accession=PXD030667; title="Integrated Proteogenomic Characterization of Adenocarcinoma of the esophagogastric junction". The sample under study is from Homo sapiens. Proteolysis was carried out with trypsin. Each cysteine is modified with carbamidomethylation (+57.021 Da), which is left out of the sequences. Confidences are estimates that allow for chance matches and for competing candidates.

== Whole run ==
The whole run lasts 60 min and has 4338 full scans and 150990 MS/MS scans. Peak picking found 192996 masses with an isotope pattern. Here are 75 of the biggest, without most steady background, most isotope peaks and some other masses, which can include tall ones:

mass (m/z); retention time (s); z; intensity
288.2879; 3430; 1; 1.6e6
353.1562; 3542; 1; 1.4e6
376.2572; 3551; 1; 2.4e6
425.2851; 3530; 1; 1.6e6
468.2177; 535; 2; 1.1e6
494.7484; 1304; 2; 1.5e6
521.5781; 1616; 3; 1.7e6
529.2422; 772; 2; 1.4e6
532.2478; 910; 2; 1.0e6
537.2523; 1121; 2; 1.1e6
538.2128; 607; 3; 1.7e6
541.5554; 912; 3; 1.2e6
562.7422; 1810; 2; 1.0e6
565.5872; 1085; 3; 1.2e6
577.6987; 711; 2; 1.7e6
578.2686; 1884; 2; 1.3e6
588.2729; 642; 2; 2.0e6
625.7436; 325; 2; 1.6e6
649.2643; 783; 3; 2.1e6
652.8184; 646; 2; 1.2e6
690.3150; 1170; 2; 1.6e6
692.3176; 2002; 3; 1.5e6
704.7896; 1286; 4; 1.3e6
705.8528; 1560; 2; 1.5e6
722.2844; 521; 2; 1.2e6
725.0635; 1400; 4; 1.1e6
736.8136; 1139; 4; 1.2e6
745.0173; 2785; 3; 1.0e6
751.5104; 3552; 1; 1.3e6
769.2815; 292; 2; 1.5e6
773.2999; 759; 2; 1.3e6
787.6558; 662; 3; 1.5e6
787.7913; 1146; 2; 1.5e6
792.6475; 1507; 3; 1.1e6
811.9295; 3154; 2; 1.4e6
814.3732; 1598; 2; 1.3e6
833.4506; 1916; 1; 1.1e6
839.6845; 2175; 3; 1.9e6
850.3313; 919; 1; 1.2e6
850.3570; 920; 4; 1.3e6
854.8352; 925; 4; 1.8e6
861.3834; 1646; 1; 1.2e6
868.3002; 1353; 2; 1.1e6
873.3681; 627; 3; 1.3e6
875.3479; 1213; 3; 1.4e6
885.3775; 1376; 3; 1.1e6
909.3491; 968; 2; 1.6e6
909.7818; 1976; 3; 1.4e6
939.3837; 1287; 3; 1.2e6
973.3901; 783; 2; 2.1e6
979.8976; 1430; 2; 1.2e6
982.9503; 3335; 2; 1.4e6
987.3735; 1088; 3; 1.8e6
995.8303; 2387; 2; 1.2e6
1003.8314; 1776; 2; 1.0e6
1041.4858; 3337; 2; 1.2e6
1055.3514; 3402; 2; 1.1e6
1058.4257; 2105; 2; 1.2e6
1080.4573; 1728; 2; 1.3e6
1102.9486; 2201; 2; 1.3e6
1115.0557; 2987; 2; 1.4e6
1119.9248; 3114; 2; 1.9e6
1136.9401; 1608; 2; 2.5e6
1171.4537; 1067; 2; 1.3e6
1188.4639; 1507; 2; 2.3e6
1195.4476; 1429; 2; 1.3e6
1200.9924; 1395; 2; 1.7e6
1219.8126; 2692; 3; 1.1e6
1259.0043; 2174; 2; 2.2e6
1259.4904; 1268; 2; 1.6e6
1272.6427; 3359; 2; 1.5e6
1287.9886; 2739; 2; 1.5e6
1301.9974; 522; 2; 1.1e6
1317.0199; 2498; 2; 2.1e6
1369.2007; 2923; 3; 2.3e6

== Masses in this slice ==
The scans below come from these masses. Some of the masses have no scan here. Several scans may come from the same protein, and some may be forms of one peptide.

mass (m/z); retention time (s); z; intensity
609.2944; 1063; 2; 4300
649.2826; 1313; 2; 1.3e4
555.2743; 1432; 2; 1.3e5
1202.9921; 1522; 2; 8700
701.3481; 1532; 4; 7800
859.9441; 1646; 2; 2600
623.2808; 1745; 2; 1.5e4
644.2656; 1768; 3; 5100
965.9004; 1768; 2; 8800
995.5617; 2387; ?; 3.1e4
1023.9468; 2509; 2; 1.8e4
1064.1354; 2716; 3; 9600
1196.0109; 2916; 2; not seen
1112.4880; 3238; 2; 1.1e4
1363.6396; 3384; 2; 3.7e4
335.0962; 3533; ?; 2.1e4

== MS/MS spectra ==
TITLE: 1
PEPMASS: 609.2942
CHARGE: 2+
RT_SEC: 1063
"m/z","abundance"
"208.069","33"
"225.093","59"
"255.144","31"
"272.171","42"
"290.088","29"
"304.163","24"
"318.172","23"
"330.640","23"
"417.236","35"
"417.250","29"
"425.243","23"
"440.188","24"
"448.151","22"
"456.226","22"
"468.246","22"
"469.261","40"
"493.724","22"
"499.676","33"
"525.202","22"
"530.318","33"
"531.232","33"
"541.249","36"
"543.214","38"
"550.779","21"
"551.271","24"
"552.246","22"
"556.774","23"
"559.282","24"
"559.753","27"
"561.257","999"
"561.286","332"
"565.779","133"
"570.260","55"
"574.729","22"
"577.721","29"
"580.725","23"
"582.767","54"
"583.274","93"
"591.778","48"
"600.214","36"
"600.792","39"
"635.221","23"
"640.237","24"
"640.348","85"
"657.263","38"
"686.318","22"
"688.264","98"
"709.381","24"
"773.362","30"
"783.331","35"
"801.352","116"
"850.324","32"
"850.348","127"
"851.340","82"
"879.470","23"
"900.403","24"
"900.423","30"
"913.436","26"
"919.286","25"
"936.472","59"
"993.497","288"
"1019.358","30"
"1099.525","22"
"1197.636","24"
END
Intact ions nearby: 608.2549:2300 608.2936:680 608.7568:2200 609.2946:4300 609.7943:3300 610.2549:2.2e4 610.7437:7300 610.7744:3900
Peak assignments:
ion	m/z
b2	225.093
y3	318.172
y4	417.250
b5	525.202
y5	530.318
y10-H2O^2+	556.774
y10^2+	565.779
p-NH3^2+	600.792
b6	688.264
b7-H2O	783.331
b7	801.352
b8	900.423
y8	936.472
y9	993.497
Interpretation: SHGQDYLVGNK
ID confidence: 99%
Alternative assignments: none found

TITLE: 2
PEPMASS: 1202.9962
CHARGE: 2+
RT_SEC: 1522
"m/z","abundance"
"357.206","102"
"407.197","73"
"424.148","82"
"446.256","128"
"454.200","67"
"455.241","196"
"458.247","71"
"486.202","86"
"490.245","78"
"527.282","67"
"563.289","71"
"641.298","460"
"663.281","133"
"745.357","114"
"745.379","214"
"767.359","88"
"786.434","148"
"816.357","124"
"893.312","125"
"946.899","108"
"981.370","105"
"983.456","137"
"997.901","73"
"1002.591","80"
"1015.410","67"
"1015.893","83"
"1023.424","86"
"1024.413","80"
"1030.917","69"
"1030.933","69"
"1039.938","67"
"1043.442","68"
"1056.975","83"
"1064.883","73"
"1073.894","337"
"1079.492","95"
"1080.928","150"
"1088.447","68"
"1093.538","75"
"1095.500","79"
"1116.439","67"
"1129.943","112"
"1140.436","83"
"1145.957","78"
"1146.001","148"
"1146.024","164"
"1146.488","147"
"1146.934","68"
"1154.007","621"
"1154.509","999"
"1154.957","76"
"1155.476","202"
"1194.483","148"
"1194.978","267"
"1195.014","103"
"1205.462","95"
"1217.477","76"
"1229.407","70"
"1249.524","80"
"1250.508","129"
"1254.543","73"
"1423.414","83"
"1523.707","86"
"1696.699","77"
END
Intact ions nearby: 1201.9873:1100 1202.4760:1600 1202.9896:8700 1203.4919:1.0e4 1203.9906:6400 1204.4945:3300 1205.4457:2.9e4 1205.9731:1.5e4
Peak assignments: no assignments
Interpretation: unidentified

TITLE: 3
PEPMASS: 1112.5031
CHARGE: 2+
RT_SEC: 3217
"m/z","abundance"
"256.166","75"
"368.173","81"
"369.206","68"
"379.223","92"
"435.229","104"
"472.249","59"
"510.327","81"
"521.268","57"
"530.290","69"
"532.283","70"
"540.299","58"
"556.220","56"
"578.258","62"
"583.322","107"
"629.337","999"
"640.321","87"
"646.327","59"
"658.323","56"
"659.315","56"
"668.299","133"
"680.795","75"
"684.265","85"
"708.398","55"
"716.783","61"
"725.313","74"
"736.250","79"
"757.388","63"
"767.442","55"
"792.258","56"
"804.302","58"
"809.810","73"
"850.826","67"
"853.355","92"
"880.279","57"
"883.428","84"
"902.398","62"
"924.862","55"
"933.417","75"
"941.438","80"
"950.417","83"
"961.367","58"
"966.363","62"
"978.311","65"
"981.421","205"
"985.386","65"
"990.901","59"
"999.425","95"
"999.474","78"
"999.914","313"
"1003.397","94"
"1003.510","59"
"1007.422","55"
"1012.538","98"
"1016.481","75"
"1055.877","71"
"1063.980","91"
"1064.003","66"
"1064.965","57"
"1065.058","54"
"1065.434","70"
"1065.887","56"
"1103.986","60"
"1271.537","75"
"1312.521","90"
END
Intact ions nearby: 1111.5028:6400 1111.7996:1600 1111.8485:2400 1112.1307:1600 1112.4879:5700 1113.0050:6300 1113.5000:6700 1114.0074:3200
Peak assignments:
ion	m/z
y3	435.229
b5	510.327
y4	532.283
y5	629.337
y7	853.355
y9-H3PO4	883.428
y18-H3PO4^2+	950.417
y9	981.421
y18-NH3^2+	990.901
y18^2+	999.425
p-NH3^2+	1103.986
y12	1312.521
Interpretation: LLPSVWSESEDGAGS[+79.9663]PPPYR
ID confidence: 90%
Alternative assignments: none found

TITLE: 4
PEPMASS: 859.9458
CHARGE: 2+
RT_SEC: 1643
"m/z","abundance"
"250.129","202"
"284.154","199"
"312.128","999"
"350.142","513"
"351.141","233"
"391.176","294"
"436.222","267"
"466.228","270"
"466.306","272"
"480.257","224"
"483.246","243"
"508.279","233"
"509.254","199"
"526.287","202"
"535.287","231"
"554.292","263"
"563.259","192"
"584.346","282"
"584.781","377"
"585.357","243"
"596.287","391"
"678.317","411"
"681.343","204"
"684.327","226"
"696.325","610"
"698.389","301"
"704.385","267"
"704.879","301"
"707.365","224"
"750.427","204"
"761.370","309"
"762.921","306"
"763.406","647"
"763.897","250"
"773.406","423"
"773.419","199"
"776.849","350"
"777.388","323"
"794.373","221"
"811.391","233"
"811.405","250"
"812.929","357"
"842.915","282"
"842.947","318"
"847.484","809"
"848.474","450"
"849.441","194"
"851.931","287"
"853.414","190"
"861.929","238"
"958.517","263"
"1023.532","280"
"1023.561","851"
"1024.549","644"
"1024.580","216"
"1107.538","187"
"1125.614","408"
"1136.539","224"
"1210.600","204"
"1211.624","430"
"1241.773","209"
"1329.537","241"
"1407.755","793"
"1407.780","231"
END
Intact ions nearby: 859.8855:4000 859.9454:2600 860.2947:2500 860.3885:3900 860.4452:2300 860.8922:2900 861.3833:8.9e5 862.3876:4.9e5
Peak assignments:
ion	m/z
b3	312.128
b4-H2O	391.176
y10-NH3^2+	554.292
y5	584.346
b7-H2O	678.317
b7	696.325
y6	698.389
y13^2+	704.385
y14-H2O^2+	763.897
y9	1023.561
y11	1211.624
y13	1407.755
Interpretation: SSHPVSTPVENPAQIR
ID confidence: 80%
Alternative assignments: none found

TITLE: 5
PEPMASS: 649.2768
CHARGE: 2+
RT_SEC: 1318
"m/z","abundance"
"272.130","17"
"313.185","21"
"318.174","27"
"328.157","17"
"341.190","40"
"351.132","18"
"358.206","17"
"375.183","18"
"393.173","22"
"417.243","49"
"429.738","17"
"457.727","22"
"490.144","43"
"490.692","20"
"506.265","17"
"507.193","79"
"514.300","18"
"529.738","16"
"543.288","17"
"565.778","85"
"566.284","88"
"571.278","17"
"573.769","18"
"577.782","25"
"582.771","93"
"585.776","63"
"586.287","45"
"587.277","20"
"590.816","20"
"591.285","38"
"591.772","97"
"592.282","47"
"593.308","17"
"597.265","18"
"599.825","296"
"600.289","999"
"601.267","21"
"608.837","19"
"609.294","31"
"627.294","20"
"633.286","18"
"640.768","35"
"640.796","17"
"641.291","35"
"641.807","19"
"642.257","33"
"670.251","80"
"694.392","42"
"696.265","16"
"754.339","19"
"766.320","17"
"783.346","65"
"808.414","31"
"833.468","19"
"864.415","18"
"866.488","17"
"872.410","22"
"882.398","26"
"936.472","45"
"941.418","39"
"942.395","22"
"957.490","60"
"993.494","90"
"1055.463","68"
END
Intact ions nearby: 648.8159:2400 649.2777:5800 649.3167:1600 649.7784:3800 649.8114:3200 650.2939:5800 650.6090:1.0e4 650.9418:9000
Compared with scan 1, the neutral mass is about 79.97 Da heavier. Shared peaks include that scan's y3, y4, y8, y9 and y10^2+.
Peak assignments:
ion	m/z
y3	318.174
y4	417.243
b4	490.144
b8^2+	490.692
b5-H3PO4	507.193
y10^2+	565.778
y10^2+ 13C	566.284
p-H3PO4^2+	600.289
p-NH3^2+	640.768
b6-H3PO4	670.251
y7	808.414
b8-H3PO4	882.398
y8	936.472
y9	993.494
Interpretation: S[+79.9663]HGQDYLVGNK
ID confidence: 99%
Alternative assignments: none found

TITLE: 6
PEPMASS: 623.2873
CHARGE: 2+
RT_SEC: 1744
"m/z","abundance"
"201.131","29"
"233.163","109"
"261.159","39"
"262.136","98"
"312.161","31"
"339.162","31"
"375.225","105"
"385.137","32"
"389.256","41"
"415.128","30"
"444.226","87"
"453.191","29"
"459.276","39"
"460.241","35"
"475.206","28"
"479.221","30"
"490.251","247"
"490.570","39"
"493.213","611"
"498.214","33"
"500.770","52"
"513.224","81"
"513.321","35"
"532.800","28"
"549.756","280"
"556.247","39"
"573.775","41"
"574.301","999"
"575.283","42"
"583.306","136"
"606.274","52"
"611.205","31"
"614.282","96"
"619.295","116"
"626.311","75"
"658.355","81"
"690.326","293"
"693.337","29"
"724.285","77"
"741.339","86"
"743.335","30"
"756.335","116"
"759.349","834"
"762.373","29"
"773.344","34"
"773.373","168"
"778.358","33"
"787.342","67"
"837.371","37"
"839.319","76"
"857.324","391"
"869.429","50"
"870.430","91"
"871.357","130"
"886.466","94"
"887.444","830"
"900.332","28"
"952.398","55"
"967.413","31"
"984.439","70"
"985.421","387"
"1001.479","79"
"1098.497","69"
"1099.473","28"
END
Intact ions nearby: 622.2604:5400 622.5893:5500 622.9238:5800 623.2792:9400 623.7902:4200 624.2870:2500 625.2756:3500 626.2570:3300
Peak assignments:
ion	m/z
a2	233.163
b2	261.159
y2	262.136
y3	375.225
b3	389.256
y8-H3PO4^2+	444.226
y4	490.251
y8^2+	493.213
y9-H3PO4^2+	500.770
y9^2+	549.756
b4	556.247
p-H3PO4^2+	574.301
p-H2O^2+	614.282
y5	619.295
b6-H3PO4	658.355
y6	690.326
b6	756.335
y7-H3PO4	759.349
b7-H3PO4	773.373
y7-H2O	839.319
y7	857.324
b7	871.357
b8-H3PO4	886.466
y8-H3PO4	887.444
b8-NH3	967.413
b8	984.439
y8	985.421
b9-H3PO4	1001.479
y9	1098.497
b9	1099.473
Interpretation: FIKS[+79.9663]AEDLDK
ID confidence: 99%
Alternative assignments: none found

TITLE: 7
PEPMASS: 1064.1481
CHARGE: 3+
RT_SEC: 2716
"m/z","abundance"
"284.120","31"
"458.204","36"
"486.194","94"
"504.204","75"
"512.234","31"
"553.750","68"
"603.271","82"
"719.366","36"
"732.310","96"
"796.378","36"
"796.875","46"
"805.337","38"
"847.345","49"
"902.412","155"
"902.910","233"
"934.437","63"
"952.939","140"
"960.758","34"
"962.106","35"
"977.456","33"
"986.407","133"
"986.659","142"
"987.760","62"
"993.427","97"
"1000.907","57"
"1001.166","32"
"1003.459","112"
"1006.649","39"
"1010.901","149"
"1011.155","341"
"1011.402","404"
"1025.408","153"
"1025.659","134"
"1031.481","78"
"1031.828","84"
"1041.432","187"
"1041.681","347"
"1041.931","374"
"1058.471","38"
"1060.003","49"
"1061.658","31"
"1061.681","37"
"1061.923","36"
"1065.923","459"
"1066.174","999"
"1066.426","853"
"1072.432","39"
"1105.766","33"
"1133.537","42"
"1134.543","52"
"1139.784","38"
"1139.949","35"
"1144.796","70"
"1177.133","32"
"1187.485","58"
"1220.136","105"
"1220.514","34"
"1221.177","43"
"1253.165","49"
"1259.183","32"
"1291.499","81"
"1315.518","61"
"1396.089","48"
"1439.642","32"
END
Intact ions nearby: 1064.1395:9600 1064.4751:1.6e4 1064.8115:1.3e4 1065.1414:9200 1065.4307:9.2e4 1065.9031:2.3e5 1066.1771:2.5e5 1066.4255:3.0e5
Peak assignments:
ion	m/z
y14^2+	796.378
y14^2+ 13C	796.875
y16^2+	902.412
y16^2+ 13C	902.910
y8	934.437
y17^2+	952.939
y26^3+	993.427
y18^2+	1003.459
p-H3PO4^3+	1031.481
p-NH3^3+	1058.471
y19^2+	1060.003
b9	1072.432
y20^2+	1133.537
Interpretation: LVTS[+79.9663]NSDQFLTTPDGDEKDITQDNSELK
ID confidence: 40%
Alternative assignments: LVTSNS[+79.9663]DQFLTTPDGDEKDITQDNSELK (prob. 30%); LVT[+79.9663]SNSDQFLTTPDGDEKDITQDNSELK (prob. 15%)
The doubt is over which residue is modified.

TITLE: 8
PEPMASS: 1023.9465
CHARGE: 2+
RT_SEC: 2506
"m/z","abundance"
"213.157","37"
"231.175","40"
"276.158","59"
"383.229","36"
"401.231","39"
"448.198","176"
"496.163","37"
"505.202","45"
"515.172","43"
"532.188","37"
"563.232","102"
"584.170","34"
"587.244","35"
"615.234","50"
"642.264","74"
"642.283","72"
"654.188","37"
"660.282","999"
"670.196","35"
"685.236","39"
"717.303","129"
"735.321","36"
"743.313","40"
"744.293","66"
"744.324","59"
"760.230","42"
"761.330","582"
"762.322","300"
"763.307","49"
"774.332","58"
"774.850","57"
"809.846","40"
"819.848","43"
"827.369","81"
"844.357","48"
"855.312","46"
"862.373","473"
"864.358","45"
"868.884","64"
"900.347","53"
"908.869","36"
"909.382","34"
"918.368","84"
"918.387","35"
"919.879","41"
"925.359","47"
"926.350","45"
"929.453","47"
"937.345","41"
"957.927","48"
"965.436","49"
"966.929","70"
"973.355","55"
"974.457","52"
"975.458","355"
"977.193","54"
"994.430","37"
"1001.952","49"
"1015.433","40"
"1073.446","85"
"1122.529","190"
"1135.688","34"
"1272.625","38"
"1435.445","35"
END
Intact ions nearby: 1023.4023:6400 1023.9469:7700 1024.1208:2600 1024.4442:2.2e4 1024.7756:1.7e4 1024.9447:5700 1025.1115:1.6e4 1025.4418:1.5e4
Peak assignments:
ion	m/z
b2	213.157
y2	276.158
b4-H2O	383.229
y4	448.198
y5	563.232
y6-H2O	642.264
y6	660.282
y7-H2O	743.313
y7-NH3	744.293
y7	761.330
y14-H3PO4^2+	774.850
y8-H2O	844.357
y8	862.373
y16-H3PO4^2+	868.884
y16-H2O^2+	908.869
b8	925.359
b9-H3PO4	974.457
y9	975.458
p-NH3^2+	1015.433
y10	1122.529
Interpretation: LVTSNS[+79.9663]DQFLTTPDGDEK
ID confidence: 90%
Alternative assignments: LVTS[+79.9663]NSDQFLTTPDGDEK (prob. 5%)
The doubt is over which residue is modified.

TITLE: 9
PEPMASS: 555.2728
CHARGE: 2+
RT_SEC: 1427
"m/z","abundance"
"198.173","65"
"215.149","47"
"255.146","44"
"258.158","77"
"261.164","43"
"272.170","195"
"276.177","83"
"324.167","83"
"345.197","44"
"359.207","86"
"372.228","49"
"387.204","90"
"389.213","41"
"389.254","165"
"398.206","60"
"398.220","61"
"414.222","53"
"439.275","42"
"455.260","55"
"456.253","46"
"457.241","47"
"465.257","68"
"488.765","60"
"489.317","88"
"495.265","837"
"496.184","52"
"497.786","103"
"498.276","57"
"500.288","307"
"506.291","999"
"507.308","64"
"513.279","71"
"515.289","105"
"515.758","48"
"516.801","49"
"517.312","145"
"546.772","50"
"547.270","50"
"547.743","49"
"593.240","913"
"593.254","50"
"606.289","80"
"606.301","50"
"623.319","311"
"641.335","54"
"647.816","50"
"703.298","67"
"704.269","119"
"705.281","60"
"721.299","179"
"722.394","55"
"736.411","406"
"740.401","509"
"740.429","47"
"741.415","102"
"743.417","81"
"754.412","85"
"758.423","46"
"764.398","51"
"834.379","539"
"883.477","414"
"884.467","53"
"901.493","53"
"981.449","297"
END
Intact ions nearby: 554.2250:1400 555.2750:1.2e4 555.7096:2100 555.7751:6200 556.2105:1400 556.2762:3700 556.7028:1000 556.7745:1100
Peak assignments:
ion	m/z
y2-NH3	255.146
b2-H2O	258.158
y2	272.170
b3-NH3	372.228
FLQ internal	389.213
b3	389.254
y4-H3PO4	398.206
a4	489.317
y5-H3PO4	495.265
y4	496.184
b4-NH3	500.288
p-H3PO4^2+	506.291
b4	517.312
y5	593.240
y6-H3PO4	623.319
y6-H2O	703.298
y6-NH3	704.269
y6	721.299
y7-H3PO4	736.411
b7-H3PO4	740.401
y7	834.379
y8-H3PO4	883.477
y8	981.449
Interpretation: KFLQPGS[+79.9663]PR
ID confidence: 99%
Alternative assignments: none found

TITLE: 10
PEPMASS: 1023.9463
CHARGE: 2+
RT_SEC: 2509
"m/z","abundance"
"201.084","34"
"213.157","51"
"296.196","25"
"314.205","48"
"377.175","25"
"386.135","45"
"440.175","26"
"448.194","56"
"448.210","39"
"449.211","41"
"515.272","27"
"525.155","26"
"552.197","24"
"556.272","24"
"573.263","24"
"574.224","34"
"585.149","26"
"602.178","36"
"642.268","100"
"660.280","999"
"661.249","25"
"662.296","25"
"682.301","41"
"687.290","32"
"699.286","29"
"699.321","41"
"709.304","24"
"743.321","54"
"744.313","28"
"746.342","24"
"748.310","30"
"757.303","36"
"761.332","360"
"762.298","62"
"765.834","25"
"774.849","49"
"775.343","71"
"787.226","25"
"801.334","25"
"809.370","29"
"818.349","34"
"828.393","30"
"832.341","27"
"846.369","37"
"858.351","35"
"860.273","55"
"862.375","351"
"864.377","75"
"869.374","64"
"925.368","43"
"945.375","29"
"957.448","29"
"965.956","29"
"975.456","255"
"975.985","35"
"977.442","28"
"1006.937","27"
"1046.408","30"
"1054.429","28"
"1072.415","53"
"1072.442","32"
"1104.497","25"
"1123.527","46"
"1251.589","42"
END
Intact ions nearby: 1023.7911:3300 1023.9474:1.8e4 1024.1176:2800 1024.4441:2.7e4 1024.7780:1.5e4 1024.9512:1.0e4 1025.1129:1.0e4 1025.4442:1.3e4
The same precursor as scan 8 and at about the same time. Shared peaks include scan 8's b2, b8, y4, y6, y7, y8 and y9.
Peak assignments:
ion	m/z
b2	213.157
b3-H2O	296.196
b3	314.205
y4	448.210
y6-H2O	642.268
y6	660.280
b7-H3PO4	699.321
y7-H2O	743.321
y7-NH3	744.313
y7	761.332
y14-H3PO4^2+	774.849
y15-H3PO4^2+	818.349
y15-H2O^2+	858.351
y8	862.375
b8	925.368
y9-H2O	957.448
y9	975.456
b9-H2O	1054.429
b9	1072.442
Interpretation: LVTSNS[+79.9663]DQFLTTPDGDEK
ID confidence: 95%
Alternative assignments: none found

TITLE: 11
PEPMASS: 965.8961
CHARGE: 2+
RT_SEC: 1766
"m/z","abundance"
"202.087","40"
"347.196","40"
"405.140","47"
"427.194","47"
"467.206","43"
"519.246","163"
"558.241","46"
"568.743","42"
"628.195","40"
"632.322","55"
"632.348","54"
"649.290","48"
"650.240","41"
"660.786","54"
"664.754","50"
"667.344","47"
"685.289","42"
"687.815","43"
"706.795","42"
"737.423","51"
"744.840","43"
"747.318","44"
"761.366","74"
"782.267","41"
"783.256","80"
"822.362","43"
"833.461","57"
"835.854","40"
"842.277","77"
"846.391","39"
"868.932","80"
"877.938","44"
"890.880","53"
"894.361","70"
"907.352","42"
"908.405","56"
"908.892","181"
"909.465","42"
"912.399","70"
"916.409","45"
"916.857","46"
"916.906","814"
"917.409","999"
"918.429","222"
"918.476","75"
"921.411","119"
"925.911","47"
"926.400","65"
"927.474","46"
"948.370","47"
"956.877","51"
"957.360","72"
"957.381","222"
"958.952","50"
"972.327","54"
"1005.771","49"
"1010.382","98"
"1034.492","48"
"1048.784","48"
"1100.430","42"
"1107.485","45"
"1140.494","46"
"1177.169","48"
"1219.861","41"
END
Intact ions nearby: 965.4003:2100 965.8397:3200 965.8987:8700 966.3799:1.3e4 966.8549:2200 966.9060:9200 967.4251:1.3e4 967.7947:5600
Peak assignments:
ion	m/z
b4-H3PO4	427.194
y4	519.246
y5	632.348
b10^2+	650.240
b6-H3PO4	685.289
y6	761.366
b6	783.256
b8-H3PO4	912.399
p-H3PO4^2+	916.906
p-H3PO4^2+ 13C	917.409
y7	921.411
p-H2O^2+	956.877
p-NH3^2+	957.381
b8	1010.382
y8	1034.492
Interpretation: KNS[+79.9663]DEENICELSEQR
ID confidence: 99%
Alternative assignments: none found

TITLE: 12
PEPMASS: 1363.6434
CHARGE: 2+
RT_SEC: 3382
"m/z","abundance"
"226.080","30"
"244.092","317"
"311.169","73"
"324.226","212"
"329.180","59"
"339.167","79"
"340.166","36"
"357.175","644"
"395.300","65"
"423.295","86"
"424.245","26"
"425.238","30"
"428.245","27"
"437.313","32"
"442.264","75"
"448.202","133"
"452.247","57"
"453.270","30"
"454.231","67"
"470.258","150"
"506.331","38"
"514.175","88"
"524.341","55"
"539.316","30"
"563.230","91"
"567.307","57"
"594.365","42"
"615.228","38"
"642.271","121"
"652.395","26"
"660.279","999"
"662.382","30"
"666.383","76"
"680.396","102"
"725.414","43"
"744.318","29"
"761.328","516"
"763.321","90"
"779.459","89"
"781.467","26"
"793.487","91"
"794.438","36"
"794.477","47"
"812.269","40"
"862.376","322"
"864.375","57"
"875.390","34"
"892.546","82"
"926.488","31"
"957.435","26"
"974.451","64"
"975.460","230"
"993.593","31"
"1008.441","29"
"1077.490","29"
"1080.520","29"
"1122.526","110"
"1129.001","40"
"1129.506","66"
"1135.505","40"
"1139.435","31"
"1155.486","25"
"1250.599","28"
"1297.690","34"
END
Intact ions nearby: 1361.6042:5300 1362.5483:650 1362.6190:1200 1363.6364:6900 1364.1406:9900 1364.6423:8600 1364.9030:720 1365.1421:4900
Against scan 8, the neutral mass is about 679.39 Da heavier. Shared peaks include scan 8's y4, y5, y6, y7, y8, y9 and y10. Moved by the same mass: scan 8's b2 to 892.546 (b8 here).
Peak assignments:
ion	m/z
b2-H2O	226.080
b2	244.092
IIP internal	324.226
a3	329.180
b3-H2O	339.167
b3	357.175
PLLV internal	423.295
IIPL internal	437.313
a4	442.264
y4	448.202
b4-H2O	452.247
b4	470.258
PDGDE internal	514.175
PLLVT internal	524.341
a5	539.316
y5	563.230
b5	567.307
y6-H2O	642.271
y6	660.279
b6-H2O	662.382
b6	680.396
y7	761.328
y8	862.376
b8	892.546
y9	975.460
b9	993.593
y10	1122.526
Interpretation: ENIIPLLVTSNS[+79.9663]DQFLTTPDGDEK
ID confidence: 65%
Alternative assignments: ENIIPLLVTS[+79.9663]NSDQFLTTPDGDEK (prob. 30%)
The doubt is over which residue is modified.

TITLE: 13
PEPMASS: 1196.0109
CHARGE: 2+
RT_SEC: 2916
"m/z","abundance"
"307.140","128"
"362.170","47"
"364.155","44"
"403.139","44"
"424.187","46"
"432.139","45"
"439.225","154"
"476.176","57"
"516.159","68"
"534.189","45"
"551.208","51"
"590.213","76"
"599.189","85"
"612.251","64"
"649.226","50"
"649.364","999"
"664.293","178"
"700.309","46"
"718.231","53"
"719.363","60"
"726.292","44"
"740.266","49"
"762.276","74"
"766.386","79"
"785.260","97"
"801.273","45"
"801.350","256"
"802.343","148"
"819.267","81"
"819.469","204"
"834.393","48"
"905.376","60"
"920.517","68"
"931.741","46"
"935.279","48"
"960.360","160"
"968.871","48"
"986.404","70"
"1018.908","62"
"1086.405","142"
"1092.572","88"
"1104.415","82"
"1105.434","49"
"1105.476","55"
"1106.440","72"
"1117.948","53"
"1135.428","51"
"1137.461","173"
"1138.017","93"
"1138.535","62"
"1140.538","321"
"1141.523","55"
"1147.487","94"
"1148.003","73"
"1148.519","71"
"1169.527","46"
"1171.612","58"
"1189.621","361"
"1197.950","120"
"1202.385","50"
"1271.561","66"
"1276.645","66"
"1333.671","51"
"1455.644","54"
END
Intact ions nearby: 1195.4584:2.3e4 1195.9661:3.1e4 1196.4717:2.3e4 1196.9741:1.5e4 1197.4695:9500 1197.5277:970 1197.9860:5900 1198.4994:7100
Peak assignments:
ion	m/z
y3	439.225
b5-H3PO4	476.176
b7-H3PO4	590.213
y5	649.364
y15^2+	766.386
y7	819.469
y8	920.517
b11-H3PO4	960.360
y10	1092.572
b13-H3PO4	1104.415
y11-H2O	1171.612
y11	1189.621
b13	1202.385
y12	1276.645
y13	1333.671
Interpretation: GSFS[+79.9663]DGGDGPTGSPGDTGIPLTYR
ID confidence: 50%
Alternative assignments: GS[+79.9663]FSDGGDGPTGSPGDTGIPLTYR (prob. 30%); GSFSDGGDGPT[+79.9663]GSPGDTGIPLTYR (prob. 10%)
The doubt is over which residue is modified.

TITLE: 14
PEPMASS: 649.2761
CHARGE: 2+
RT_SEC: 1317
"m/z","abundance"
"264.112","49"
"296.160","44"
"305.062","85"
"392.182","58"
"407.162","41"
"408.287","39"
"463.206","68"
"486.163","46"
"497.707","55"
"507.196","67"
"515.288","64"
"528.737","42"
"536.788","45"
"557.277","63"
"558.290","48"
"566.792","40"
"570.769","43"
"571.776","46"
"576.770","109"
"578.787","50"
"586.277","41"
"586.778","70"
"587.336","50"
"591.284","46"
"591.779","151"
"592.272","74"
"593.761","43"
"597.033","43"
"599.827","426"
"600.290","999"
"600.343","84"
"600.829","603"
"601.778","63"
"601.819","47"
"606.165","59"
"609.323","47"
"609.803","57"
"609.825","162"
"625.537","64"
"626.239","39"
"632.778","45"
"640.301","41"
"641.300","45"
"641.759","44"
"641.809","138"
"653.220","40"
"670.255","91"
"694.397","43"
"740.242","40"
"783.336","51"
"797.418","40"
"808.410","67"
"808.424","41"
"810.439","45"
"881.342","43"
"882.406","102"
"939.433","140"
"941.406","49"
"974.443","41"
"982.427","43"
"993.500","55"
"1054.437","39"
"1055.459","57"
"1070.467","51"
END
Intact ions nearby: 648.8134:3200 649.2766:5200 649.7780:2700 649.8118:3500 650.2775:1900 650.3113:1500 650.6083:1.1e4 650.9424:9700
Peak assignments:
ion	m/z
b3-H3PO4	264.112
b2	305.062
b7-H3PO4^2+	392.182
b5-H3PO4	507.196
y10-NH3^2+	557.277
p-H3PO4^2+	600.290
b6-H3PO4	670.255
b7-H3PO4	783.336
y7	808.424
b8-H3PO4	882.406
b9-H3PO4	939.433
y9	993.500
Interpretation: S[+79.9663]HGQDYLVGNK
ID confidence: 99%
Alternative assignments: none found

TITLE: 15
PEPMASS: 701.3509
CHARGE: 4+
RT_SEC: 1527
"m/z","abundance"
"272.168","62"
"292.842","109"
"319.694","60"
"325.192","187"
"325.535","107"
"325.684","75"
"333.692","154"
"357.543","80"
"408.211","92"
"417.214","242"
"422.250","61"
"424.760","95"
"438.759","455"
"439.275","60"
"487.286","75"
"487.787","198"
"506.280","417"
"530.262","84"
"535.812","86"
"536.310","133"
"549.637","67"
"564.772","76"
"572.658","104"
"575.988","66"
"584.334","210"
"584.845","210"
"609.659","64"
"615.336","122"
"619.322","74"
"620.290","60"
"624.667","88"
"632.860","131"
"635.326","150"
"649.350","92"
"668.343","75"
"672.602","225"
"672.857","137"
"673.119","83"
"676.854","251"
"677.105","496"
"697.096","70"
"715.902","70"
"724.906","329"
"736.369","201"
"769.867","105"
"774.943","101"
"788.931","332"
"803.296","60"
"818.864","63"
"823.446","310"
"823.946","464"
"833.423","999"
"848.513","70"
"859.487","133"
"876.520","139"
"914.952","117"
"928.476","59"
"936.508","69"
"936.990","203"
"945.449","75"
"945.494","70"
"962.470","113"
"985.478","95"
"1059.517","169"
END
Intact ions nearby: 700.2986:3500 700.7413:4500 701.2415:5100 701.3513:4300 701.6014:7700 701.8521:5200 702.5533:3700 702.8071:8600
Peak assignments:
ion	m/z
y2	272.168
b8^3+	292.842
b9^3+	325.192
b6^2+	333.692
b10^3+	357.543
y7-H2O^2+	408.211
y7^2+	417.214
b12^3+	422.250
b8^2+	438.759
b9^2+	487.286
y4	506.280
y9^2+	530.262
b10^2+	535.812
y10-H3PO4^2+	564.772
b11^2+	584.334
b12^2+	632.860
y5	635.326
b6-NH3	649.350
p-H3PO4^4+	676.854
p-H3PO4^4+ 13C	677.105
p-NH3^4+	697.096
b14-H2O^2+	715.902
b14^2+	724.906
y6	736.369
b15^2+	788.931
b16-H3PO4^2+	823.446
b16-H3PO4^2+ 13C	823.946
y7	833.423
a8	848.513
b8-NH3	859.487
b8	876.520
y17-H3PO4^2+	914.952
y8	962.470
b18^2+	985.478
y9	1059.517
Interpretation: RRPGAQPLPPPPPSQS[+79.9663]PEPTEPHPR
ID confidence: 98%
Alternative assignments: none found

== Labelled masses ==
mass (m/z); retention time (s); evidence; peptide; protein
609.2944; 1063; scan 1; SHGQDYLVGNK; GSTA1 (or a close relative)
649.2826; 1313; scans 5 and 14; S[+79.9663]HGQDYLVGNK; GSTA1 (or a close relative)
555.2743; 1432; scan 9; KFLQPGS[+79.9663]PR; GSTA1 (or a close relative)
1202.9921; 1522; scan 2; unknown; -
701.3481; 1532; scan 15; RRPGAQPLPPPPPSQS[+79.9663]PEPTEPHPR; MBD1
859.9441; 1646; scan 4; SSHPVSTPVENPAQIR (uncertain); ERAP1, if the peptide is right
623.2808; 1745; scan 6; FIKS[+79.9663]AEDLDK; GSTA1 (or a close relative)
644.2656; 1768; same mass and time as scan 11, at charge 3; KNS[+79.9663]DEENICELSEQR; THSD1
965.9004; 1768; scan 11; KNS[+79.9663]DEENICELSEQR; THSD1
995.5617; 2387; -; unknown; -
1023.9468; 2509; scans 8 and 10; LVTSNS[+79.9663]DQFLTTPDGDEK; TAPT1
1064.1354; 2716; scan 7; LVTS[+79.9663]NSDQFLTTPDGDEKDITQDNSELK (site uncertain); TAPT1
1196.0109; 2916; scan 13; GSFS[+79.9663]DGGDGPTGSPGDTGIPLTYR (site uncertain); THSD1
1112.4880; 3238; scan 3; LLPSVWSESEDGAGS[+79.9663]PPPYR; MBD1
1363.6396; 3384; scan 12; ENIIPLLVTSNS[+79.9663]DQFLTTPDGDEK (site uncertain); TAPT1
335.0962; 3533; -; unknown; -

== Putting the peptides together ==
- Scans 1, 5, 6, 9 and 14: 3 peptides of Glutathione S-transferase A1 (GSTA1, P08263). These scans cover residues 34-43, 142-152 and 196-204 of its 222 residues. Each could also come from a close relative.
- Scans 3 and 15: 2 peptides of Methyl-CpG-binding domain protein 1 (MBD1, Q9UIS9). These scans cover residues 282-306 and 385-404 of its 605 residues.
- Scans 7, 8, 10 and 12: 3 peptides of Transmembrane anterior posterior transformation protein 1 homolog (TAPT1, Q6NXT6). These scans cover residues 512-545 of its 567 residues.
- Scans 11 and 13: 2 peptides of Thrombospondin type-1 domain-containing protein 1 (THSD1, Q9NS62). These scans cover residues 461-499 of its 852 residues.